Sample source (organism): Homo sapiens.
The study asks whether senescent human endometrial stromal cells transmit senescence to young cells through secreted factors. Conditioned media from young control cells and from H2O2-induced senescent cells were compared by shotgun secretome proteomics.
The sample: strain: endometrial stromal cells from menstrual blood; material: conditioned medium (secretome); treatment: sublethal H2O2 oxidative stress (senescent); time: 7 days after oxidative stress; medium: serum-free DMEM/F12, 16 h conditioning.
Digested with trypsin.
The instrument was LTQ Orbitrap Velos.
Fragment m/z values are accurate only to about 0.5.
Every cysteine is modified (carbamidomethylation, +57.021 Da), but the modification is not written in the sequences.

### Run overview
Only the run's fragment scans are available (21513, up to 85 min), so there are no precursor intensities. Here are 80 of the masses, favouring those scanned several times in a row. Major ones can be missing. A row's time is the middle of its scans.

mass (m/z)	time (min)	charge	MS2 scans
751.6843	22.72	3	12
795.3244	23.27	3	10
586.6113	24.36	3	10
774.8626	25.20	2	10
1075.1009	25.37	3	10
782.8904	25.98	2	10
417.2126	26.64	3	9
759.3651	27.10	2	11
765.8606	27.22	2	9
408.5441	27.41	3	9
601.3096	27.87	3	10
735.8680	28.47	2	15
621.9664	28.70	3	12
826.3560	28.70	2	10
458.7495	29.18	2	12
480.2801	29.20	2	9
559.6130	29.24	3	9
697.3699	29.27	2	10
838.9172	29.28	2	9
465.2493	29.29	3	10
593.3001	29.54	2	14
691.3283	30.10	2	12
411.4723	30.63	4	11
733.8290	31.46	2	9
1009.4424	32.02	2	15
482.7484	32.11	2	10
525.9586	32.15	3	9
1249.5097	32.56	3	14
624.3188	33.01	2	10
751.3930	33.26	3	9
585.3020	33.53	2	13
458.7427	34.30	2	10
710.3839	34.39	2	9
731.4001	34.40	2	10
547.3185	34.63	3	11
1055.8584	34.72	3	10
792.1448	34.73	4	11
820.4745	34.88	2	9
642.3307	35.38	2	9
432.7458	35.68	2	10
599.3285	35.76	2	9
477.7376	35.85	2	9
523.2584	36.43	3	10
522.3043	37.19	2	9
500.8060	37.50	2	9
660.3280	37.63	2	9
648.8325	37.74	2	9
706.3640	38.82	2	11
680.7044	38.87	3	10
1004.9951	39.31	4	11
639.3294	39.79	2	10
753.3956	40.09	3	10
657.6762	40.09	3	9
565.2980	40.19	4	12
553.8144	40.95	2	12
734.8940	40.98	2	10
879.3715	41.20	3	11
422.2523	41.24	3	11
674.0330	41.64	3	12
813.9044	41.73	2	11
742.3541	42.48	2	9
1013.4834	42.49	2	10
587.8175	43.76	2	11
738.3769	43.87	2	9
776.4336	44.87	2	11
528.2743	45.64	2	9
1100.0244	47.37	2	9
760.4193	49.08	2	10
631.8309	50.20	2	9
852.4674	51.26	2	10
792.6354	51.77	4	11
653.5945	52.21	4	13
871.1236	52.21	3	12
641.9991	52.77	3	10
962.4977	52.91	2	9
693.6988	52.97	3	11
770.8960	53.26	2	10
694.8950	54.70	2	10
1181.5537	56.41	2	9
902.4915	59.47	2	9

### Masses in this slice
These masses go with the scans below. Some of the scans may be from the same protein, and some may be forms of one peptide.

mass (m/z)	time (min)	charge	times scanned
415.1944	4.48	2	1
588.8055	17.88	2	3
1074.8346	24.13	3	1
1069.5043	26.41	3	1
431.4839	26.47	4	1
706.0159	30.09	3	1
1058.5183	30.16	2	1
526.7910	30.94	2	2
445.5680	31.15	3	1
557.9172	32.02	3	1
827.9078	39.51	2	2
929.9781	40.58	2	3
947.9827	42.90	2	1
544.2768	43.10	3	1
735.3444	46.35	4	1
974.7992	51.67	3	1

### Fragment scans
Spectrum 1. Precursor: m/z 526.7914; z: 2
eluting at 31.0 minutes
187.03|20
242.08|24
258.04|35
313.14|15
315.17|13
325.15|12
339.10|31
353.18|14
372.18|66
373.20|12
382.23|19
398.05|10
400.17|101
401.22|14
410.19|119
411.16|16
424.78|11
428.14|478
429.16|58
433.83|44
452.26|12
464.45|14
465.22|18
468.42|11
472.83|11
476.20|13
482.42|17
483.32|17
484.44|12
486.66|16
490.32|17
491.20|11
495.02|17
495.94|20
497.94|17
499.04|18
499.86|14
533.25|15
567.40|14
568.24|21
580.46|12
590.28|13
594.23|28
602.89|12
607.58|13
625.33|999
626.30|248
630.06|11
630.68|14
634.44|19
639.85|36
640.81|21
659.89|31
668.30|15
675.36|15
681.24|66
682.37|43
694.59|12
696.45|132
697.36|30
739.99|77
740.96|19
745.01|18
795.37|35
Sequence: GEAGIPGVPGAK, 99%
Source protein: Collagen alpha-1(III) chain (COL3A1, P02461)
Interpreted peaks:
372.18  y4
625.33  y7
795.37  y9
433.83  y10^2
187.03  b2
428.14  b5
681.24  b8
410.19  b5-H2O
400.17  a5
373.20  y4 M+1
411.16  b5-H2O M+1
429.16  b5 M+1
626.30  y7 M+1

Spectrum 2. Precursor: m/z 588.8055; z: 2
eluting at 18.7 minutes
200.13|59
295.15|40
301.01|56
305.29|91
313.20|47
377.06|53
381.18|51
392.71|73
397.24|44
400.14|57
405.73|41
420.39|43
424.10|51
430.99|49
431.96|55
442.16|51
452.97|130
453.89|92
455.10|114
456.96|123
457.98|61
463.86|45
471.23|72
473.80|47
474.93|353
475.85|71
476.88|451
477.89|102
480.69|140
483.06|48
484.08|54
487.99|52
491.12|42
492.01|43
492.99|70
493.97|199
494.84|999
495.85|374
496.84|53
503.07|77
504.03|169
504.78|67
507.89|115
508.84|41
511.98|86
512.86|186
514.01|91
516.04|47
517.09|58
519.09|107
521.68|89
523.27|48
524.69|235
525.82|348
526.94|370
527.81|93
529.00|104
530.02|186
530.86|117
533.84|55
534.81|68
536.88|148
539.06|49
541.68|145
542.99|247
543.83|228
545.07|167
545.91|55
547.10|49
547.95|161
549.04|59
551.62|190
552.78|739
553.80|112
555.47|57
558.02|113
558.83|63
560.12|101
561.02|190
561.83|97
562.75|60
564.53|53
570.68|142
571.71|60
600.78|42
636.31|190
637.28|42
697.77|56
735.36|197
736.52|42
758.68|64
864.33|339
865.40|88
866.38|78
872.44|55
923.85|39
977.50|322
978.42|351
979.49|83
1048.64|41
Sequence: AKIEVSEDGTK, 85% / GEGGPPGVAGPPGK, 10%
Source protein: Glia-derived nexin (SERPINE2, P07093)
Interpreted peaks (first sequence):
305.29  y3
636.31  y6
735.36  y7
864.33  y8
977.50  y9
200.13  b2
313.20  b3
872.44  b8
295.15  b3-H2O
523.27  b5-H2O
637.28  y6 M+1
736.52  y7 M+1
865.40  y8 M+1

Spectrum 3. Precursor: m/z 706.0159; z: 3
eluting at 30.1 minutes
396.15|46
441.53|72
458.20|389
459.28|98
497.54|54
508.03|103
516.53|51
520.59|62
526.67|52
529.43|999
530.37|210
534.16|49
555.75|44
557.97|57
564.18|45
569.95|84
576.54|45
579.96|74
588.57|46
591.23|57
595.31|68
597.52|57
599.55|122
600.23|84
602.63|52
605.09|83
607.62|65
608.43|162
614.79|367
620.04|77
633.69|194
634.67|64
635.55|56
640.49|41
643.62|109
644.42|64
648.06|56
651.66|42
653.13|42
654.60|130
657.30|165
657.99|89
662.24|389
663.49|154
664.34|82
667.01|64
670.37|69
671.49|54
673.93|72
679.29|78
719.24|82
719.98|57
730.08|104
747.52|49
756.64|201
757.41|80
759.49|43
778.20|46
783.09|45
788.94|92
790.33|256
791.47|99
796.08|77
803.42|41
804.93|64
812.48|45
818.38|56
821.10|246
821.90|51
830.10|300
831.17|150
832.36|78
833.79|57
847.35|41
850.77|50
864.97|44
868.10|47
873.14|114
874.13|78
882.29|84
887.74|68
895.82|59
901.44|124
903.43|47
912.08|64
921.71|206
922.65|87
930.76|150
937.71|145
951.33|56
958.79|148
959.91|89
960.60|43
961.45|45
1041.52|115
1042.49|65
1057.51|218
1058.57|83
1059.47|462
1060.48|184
Sequence: GAAGPPGPPGAAGTPGLQGM(ox)PGER, 99%
Source protein: Collagen alpha-1(III) chain (COL3A1, P02461)
Interpreted peaks:
458.20  y4
662.24  y6
790.33  y7
903.43  y8
1057.51  y10
529.43  y10^2
608.43  y12^2
679.29  y14^2
930.76  y20^2
958.79  y21^2
901.44  b12
1059.47  b14
830.10  b20^2
1041.52  b14-H2O
569.95  b15-H2O^2
821.10  b20-H2O^2
756.64  y16^2 or b19^2
459.28  y4 M+1
791.47  y7 M+1
1042.49  b14-H2O M+1
1058.57  y10 M+1
1060.48  b14 M+1

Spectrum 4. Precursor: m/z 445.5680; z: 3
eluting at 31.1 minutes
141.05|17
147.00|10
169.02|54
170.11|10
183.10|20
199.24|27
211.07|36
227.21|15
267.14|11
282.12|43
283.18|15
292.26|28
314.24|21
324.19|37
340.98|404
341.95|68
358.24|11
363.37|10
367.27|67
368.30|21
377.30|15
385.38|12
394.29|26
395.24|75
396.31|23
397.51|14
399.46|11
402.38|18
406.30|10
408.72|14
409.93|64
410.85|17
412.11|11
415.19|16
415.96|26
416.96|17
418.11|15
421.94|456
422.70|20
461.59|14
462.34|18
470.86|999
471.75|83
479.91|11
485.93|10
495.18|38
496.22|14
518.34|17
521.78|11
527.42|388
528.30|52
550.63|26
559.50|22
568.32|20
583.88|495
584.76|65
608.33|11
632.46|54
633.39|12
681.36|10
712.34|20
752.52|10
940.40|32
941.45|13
Sequence: ANPSRGGGGVSFTK, 35%
Source protein: Isoform 1 of Winged helix repair factor 1 (WHR1, P49842-1), if the peptide is right
Interpreted peaks:
395.24  y3
632.46  y13^2
421.94  y13^3
292.26  b6^2
940.40  b11
470.86  b11^2
169.02  b2-NH3
396.31  y3 M+1
941.45  b11 M+1

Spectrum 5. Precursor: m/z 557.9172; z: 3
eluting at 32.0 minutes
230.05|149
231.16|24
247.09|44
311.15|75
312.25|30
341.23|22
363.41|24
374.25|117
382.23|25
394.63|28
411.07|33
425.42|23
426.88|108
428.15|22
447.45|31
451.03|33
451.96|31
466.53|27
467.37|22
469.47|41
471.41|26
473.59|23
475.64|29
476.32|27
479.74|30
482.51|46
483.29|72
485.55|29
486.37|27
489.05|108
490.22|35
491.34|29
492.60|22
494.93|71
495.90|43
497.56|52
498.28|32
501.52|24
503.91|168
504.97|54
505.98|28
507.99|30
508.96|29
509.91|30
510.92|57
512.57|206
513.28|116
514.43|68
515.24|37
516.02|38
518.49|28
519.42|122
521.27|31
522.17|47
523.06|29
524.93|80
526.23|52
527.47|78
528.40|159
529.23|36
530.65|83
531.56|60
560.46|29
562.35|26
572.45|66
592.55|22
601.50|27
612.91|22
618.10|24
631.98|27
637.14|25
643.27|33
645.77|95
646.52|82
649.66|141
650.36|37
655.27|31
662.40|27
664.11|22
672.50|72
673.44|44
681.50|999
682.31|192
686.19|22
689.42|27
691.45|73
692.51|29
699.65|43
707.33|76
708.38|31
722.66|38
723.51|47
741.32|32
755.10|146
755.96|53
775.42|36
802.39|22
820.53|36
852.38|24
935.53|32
Sequence: YM(ox)AFAHDLM(ox)ADAQR, 99%
Source protein: Arylsulfatase A (ARSA, P15289)
Interpreted peaks:
374.25  y3
489.05  y4
707.33  y6
935.53  y8
645.77  y11^2
681.50  y12^2
755.10  y13^2
503.91  y13^3
311.15  b2
852.38  b7
426.88  b7^2
649.66  b11^2
490.22  y4 M+1
708.38  y6 M+1

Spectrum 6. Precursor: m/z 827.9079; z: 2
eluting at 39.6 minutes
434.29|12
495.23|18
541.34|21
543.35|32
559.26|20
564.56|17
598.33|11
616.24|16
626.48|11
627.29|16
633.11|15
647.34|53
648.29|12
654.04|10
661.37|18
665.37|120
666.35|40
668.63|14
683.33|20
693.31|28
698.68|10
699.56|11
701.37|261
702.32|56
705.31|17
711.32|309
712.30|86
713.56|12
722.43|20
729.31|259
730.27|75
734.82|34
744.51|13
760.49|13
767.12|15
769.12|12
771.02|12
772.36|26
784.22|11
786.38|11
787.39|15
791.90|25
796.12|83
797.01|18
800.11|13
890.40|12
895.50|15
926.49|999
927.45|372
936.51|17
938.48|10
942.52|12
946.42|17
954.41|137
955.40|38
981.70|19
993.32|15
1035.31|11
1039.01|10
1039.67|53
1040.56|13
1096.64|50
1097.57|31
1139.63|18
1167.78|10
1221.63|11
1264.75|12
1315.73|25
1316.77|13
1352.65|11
Sequence: GEM(ox)GPAGIPGAPGLMGAR, 99%
Source protein: Collagen alpha-1(III) chain (COL3A1, P02461)
Interpreted peaks:
701.37  y7
772.36  y8
926.49  y10
1039.67  y11
1096.64  y12
734.82  y16^2
729.31  b8
954.41  b11
541.34  b6-H2O
711.32  b8-H2O
702.32  y7 M+1
712.30  b8-H2O M+1
730.27  b8 M+1
927.45  y10 M+1
955.40  b11 M+1
1040.56  y11 M+1
1097.57  y12 M+1

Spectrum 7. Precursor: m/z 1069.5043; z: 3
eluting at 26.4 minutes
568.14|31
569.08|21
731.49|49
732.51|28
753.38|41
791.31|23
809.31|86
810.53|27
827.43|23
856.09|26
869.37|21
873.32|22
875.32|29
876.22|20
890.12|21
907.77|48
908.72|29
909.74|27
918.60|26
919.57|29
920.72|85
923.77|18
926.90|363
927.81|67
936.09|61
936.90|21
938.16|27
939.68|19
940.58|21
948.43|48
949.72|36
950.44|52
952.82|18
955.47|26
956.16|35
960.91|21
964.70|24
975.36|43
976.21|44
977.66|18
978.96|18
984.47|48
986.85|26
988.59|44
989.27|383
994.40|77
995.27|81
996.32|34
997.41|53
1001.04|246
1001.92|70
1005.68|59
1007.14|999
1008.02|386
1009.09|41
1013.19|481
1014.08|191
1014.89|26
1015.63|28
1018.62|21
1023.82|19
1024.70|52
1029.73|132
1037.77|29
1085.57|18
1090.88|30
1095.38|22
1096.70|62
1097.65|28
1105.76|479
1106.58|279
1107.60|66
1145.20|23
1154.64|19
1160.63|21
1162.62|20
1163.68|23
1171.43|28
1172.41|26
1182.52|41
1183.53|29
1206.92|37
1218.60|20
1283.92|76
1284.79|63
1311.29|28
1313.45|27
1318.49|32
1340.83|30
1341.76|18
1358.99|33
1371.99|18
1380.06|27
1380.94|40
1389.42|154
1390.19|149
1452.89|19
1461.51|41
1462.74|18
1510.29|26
Sequence: GMPGSPGGPGSDGKPGPPGSQGESGRPGPPGPSGPR, 90%
Source protein: Collagen alpha-1(III) chain (COL3A1, P02461)
Interpreted peaks:
918.60  y10
1218.60  y13
1013.19  y22^2
1105.76  y24^2
1389.42  y31^2
1007.14  y34^3
997.41  b12
1182.52  b14
995.27  b23^2
920.72  y31-H2O^3
1001.04  y34-H2O^3
1029.73  b24-H2O^2
809.31  b28-H2O^3
926.90  y31^3 or y20-H2O^2
1183.53  b14 M+1

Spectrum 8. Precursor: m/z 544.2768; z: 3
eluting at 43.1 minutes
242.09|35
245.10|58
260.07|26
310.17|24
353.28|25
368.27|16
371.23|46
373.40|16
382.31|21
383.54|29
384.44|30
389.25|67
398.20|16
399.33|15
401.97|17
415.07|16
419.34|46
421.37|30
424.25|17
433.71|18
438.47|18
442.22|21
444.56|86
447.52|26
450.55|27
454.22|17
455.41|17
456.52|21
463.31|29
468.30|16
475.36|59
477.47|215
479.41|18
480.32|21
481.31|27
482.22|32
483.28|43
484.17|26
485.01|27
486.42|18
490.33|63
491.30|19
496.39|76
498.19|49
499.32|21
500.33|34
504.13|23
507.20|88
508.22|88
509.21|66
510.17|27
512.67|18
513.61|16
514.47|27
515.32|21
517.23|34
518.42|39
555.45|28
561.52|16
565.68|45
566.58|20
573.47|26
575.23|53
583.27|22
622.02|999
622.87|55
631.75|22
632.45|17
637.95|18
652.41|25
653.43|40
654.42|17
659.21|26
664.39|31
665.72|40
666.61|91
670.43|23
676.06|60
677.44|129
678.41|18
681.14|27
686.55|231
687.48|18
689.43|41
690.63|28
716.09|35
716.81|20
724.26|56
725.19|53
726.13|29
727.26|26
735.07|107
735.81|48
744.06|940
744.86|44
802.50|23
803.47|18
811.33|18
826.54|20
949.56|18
Sequence: GSDEPPVFLEIHYK, 90% / (pyro)-QSKVGIEDICEEIK, 5%
Source protein: Cytosol aminopeptidase (LAP3, P28838)
Interpreted peaks (first sequence):
310.17  y2
689.43  y5
802.50  y6
622.02  y10^2
686.55  y11^2
744.06  y12^2
260.07  b3
389.25  b4
583.27  b6
677.44  y11-H2O^2
735.07  y12-H2O^2

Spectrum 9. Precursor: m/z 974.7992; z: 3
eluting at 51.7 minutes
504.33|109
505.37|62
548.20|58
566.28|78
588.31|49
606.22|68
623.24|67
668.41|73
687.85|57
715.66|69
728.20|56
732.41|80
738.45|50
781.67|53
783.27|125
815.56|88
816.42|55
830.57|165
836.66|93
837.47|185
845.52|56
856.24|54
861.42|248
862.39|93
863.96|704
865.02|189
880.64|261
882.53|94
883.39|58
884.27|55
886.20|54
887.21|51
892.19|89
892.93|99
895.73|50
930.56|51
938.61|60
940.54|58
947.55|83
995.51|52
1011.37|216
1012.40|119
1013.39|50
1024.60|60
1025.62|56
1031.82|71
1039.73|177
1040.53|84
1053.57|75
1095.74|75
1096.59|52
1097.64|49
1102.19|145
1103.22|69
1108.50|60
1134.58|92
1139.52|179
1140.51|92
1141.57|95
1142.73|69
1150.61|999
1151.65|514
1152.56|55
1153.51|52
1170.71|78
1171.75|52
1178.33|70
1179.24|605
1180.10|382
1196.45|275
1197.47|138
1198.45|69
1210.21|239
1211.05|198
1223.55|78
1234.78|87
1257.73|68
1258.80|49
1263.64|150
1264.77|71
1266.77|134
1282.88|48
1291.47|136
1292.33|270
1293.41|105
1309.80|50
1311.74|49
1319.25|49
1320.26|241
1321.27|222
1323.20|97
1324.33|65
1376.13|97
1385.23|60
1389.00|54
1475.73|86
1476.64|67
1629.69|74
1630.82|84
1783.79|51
Sequence: GPEGPQGPPGHQGPPGPDECEILDIIMK, 99%
Source protein: Collagen alpha-1(VI) chain (COL6A1, P12109)
Interpreted peaks:
504.33  y4
732.41  y6
845.52  y7
1134.58  y9
1263.64  y10
1475.73  y12
738.45  y12^2
1629.69  y14
815.56  y14^2
863.96  y15^2
1783.79  y16
1053.57  y19^2
1102.19  y20^2
1150.61  y21^2
1179.24  y22^2
1291.47  y24^2
861.42  y24^3
1320.26  y25^2
880.64  y25^3
566.28  b6
623.24  b7
1011.37  b11
1139.52  b12
1196.45  b13
830.57  b18^2
1039.73  b21^2
1210.21  b24^2
1266.77  b25^2
1323.20  b26^2
947.55  y17-H2O^2
1141.57  y21-H2O^2
548.20  b6-H2O
606.22  b7-NH3
1012.40  b11 M+1
1140.51  b12 M+1
1197.47  b13 M+1
1264.77  y10 M+1
1476.64  y12 M+1
1630.82  y14 M+1

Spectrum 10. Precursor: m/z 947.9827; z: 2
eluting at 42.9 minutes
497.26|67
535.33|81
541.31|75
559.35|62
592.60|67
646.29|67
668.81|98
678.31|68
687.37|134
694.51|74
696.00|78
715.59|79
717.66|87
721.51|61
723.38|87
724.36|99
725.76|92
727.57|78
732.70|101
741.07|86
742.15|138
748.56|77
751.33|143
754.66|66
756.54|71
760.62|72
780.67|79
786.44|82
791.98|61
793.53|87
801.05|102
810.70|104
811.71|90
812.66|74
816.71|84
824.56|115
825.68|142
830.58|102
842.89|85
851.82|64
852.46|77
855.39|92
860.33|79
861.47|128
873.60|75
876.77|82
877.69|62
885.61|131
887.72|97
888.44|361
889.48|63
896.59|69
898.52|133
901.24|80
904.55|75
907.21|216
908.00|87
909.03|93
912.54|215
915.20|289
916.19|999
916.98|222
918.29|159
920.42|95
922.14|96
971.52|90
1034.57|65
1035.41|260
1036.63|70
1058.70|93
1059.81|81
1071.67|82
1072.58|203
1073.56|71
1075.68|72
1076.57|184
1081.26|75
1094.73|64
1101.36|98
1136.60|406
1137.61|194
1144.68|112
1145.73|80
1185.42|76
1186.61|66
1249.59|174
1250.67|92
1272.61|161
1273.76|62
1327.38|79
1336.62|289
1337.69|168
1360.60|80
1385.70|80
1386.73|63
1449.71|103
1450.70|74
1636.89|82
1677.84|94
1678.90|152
Sequence: SSTGILSLTFHTDM(ox)AVAK, 99%
Source protein: Neuropilin-2 (NRP2, O60462)
Interpreted peaks:
535.33  y5
751.33  y7
888.44  y8
1035.41  y9
1136.60  y10
1249.59  y11
1336.62  y12
668.81  y12^2
1449.71  y13
904.55  y17^2
559.35  b6
646.29  b7
860.33  b9
1144.68  b11
1360.60  b13
1677.84  b16
541.31  b6-H2O
889.48  y8 M+1
1137.61  y10 M+1
1145.73  b11 M+1
1250.67  y11 M+1
1337.69  y12 M+1
1450.70  y13 M+1

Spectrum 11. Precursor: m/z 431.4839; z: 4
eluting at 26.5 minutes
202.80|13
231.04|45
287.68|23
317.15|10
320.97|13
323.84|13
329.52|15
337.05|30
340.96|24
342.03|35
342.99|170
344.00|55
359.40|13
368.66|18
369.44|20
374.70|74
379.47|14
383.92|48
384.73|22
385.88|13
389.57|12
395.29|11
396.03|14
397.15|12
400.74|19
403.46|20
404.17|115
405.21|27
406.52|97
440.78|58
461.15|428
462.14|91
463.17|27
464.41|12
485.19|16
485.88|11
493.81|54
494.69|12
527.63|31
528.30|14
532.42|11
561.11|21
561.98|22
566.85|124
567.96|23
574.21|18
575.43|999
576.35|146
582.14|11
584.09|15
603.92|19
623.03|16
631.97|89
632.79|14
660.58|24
Sequence: FVTLLLLQDTEM(ox)QR, 90%
Source protein: Protein phosphatase 1 regulatory subunit 36 (PPP1R36, Q96LQ0)
Interpreted peaks:
575.43  y9^2
631.97  y10^2
461.15  b4

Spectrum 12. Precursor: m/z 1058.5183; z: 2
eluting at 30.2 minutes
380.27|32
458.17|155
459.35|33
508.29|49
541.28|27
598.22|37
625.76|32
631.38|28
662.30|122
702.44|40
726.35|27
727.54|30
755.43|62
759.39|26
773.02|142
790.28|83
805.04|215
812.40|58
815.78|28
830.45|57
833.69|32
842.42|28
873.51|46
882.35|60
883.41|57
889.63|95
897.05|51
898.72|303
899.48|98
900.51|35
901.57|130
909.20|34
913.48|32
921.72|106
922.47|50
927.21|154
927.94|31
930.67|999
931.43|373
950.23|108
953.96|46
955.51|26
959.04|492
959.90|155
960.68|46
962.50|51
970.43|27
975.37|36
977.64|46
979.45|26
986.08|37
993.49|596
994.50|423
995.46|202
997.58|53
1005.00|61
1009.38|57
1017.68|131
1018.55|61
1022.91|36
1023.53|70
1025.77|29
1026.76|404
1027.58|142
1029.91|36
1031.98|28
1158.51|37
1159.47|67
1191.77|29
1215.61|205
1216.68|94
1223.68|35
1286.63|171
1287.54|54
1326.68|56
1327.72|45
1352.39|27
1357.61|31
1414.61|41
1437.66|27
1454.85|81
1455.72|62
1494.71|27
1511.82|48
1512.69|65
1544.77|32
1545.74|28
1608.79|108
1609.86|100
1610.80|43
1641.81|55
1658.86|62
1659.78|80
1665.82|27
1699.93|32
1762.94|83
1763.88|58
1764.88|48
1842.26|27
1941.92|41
The same neutral mass as scan 3, at another charge and at about the same time. Recurring here: that scan's b12, y4, y6, y7, y20^2 and y21^2.
Sequence: GAAGPPGPPGAAGTPGLQGM(ox)PGER, 99%
Source protein: Collagen alpha-1(III) chain (COL3A1, P02461)
Interpreted peaks:
458.17  y4
662.30  y6
790.28  y7
1158.51  y11
1215.61  y12
1286.63  y13
1357.61  y14
1414.61  y15
1608.79  y17
805.04  y17^2
1665.82  y18
1762.94  y19
930.67  y20^2
959.04  y21^2
508.29  b7
702.44  b9
759.39  b10
830.45  b11
901.57  b12
1326.68  b17
1454.85  b18
1658.86  b20
1941.92  b23
921.72  y20-H2O^2
950.23  y21-H2O^2
812.40  b11-H2O
1437.66  b18-NH3
1641.81  b20-NH3
459.35  y4 M+1
1216.68  y12 M+1
1287.54  y13 M+1
1327.72  b17 M+1
1455.72  b18 M+1
1609.86  y17 M+1
1763.88  y19 M+1

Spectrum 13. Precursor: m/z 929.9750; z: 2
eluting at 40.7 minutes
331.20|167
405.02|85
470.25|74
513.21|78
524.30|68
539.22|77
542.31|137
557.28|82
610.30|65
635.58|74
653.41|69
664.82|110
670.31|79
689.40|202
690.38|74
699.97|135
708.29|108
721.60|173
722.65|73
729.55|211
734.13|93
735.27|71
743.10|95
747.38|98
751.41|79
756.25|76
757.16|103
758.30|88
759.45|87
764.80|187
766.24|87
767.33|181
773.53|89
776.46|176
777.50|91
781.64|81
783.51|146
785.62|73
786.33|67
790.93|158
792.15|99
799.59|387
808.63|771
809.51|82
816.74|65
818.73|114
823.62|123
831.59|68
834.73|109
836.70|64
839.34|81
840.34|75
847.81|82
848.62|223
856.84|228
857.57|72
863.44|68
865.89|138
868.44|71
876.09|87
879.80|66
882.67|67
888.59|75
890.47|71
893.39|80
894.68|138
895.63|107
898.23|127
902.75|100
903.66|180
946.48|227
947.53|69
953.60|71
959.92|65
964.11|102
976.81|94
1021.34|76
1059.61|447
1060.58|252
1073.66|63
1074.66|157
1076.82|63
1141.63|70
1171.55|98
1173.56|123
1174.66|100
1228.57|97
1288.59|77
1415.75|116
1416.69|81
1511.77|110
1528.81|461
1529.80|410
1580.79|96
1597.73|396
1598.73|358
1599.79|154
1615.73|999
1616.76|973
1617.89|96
Sequence: KFEHFSGLLNNQLSPQ, 99%
Source protein: Lysyl oxidase homolog 2 (LOXL2, Q9Y4K0)
Interpreted peaks:
331.20  y3
865.89  y15^2
542.31  b4
689.40  b5
776.46  b6
946.48  b8
1059.61  b9
1173.56  b10
1415.75  b12
1528.81  b13
1615.73  b14
808.63  b14^2
524.30  b4-H2O
1511.77  b13-NH3
799.59  b14-H2O^2
690.38  b5 M+1
777.50  b6 M+1
947.53  b8 M+1
1060.58  b9 M+1
1174.66  b10 M+1
1416.69  b12 M+1
1529.80  b13 M+1
1616.76  b14 M+1

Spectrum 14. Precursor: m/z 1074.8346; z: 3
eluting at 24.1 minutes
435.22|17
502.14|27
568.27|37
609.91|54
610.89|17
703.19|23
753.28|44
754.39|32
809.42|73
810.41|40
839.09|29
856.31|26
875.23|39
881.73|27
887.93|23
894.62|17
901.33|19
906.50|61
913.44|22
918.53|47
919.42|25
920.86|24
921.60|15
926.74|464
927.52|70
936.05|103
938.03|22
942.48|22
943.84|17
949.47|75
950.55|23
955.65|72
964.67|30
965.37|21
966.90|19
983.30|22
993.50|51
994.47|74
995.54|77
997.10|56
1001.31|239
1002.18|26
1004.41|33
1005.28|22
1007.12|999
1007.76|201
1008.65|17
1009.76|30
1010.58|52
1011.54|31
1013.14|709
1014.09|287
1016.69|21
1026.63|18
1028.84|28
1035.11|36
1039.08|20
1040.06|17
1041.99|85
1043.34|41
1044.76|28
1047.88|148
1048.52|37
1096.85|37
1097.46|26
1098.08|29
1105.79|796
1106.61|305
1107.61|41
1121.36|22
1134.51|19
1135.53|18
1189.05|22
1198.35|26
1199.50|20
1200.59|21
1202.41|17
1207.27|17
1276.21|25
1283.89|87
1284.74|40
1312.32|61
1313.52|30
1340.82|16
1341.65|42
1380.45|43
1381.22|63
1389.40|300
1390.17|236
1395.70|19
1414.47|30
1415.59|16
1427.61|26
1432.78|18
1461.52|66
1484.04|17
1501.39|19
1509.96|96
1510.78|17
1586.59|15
Against scan 7, the neutral mass is about 15.99 Da heavier. Shared peaks include that scan's y10, y22^2, y24^2, y31^2 and y34^3.
Sequence: GM(ox)PGSPGGPGSDGKPGPPGSQGESGRPGPPGPSGPR, 98%
Source protein: Collagen alpha-1(III) chain (COL3A1, P02461)
Interpreted peaks:
918.53  y10
839.09  y18^2
936.05  y20^2
964.67  y21^2
1013.14  y22^2
1105.79  y24^2
1283.89  y28^2
1312.32  y29^2
1389.40  y31^2
926.74  y31^3
1509.96  y34^2
1007.12  y34^3
1200.59  y13-H2O
1001.31  y34-NH3^3 or y34-H2O^3
919.42  y10 M+1

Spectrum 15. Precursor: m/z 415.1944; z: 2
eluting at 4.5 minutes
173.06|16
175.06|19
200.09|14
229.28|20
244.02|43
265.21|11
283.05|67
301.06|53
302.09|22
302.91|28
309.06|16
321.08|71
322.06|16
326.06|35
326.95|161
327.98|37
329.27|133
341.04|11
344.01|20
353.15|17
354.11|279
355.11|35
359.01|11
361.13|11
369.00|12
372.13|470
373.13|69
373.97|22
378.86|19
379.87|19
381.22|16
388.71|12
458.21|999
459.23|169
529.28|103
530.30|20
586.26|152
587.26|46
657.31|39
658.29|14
Sequence: GDAGAPGER, 99%
Source protein: Collagen alpha-1(III) chain (COL3A1, P02461)
Interpreted peaks:
458.21  y4
529.28  y5
586.26  y6
657.31  y7
329.27  y7^2
244.02  b3
301.06  b4
372.13  b5
283.05  b4-H2O
354.11  b5-H2O
373.13  b5 M+1
459.23  y4 M+1
530.30  y5 M+1
587.26  y6 M+1
658.29  y7 M+1

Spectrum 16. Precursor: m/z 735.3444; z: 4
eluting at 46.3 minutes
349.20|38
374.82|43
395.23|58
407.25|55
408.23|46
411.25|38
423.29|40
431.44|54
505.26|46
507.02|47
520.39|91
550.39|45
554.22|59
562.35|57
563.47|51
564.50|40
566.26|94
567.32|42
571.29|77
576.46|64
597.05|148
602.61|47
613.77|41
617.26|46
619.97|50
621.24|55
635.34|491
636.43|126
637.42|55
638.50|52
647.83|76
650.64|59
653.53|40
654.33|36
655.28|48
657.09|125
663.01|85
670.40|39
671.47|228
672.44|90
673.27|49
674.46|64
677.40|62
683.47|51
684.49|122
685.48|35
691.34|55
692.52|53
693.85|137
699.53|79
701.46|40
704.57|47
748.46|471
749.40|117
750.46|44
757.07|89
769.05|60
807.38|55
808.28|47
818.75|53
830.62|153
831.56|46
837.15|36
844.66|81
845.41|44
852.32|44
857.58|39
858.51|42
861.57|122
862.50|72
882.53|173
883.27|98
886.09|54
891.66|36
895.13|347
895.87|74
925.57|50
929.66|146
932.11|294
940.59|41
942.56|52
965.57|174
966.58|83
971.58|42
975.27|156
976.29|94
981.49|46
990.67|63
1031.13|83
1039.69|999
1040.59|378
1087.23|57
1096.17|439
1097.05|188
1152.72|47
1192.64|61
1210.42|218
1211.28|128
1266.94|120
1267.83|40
Compared with scan 9, the neutral mass is about 15.97 Da heavier. Recurring here: scan 9's b6, b18^2, b21^2, b24^2 and b25^2. Shifted by that mass: that scan's y4 to 520.39, y6 to 748.46, y7 to 861.57.
Sequence: GPEGPQGPPGHQGPPGPDECEILDIIM(ox)K, 90%
Source protein: Collagen alpha-1(VI) chain (COL6A1, P12109)
Interpreted peaks:
407.25  y3
520.39  y4
635.34  y5
748.46  y6
861.57  y7
990.67  y8
566.26  b6
830.62  b18^2
895.13  b19^2
975.27  b20^2
1039.69  b21^2
1096.17  b22^2
1210.42  b24^2
1266.94  b25^2
567.32  b6 M+1
636.43  y5 M+1
749.40  y6 M+1
862.50  y7 M+1

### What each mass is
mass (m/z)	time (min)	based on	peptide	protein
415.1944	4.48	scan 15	GDAGAPGER	COL3A1
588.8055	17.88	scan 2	AKIEVSEDGTK	SERPINE2
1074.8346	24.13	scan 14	GM(ox)PGSPGGPGSDGKPGPPGSQGESGRPGPPGPSGPR	COL3A1
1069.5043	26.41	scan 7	GMPGSPGGPGSDGKPGPPGSQGESGRPGPPGPSGPR	COL3A1
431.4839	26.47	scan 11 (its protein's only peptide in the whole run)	FVTLLLLQDTEM(ox)QR	PPP1R36 (rests on one peptide)
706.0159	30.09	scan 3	GAAGPPGPPGAAGTPGLQGM(ox)PGER	COL3A1
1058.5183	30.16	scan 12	GAAGPPGPPGAAGTPGLQGM(ox)PGER	COL3A1
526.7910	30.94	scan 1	GEAGIPGVPGAK	COL3A1
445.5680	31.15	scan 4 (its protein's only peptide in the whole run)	ANPSRGGGGVSFTK (only a guess)	WHR1, if the peptide is right (rests on one peptide)
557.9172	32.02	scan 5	YM(ox)AFAHDLM(ox)ADAQR	ARSA
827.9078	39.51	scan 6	GEM(ox)GPAGIPGAPGLMGAR	COL3A1
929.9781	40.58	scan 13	KFEHFSGLLNNQLSPQ	LOXL2
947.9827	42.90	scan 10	SSTGILSLTFHTDM(ox)AVAK	NRP2
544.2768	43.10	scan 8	GSDEPPVFLEIHYK	LAP3
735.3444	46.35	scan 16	GPEGPQGPPGHQGPPGPDECEILDIIM(ox)K	COL6A1
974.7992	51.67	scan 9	GPEGPQGPPGHQGPPGPDECEILDIIMK	COL6A1

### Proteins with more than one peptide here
- Scans 1, 3, 6, 7, 12, 14 and 15: 5 peptides of Collagen alpha-1(III) chain (COL3A1, P02461). These scans cover residues 396-413, 450-461, 537-572, 675-683 and 708-731 of its 1466 residues.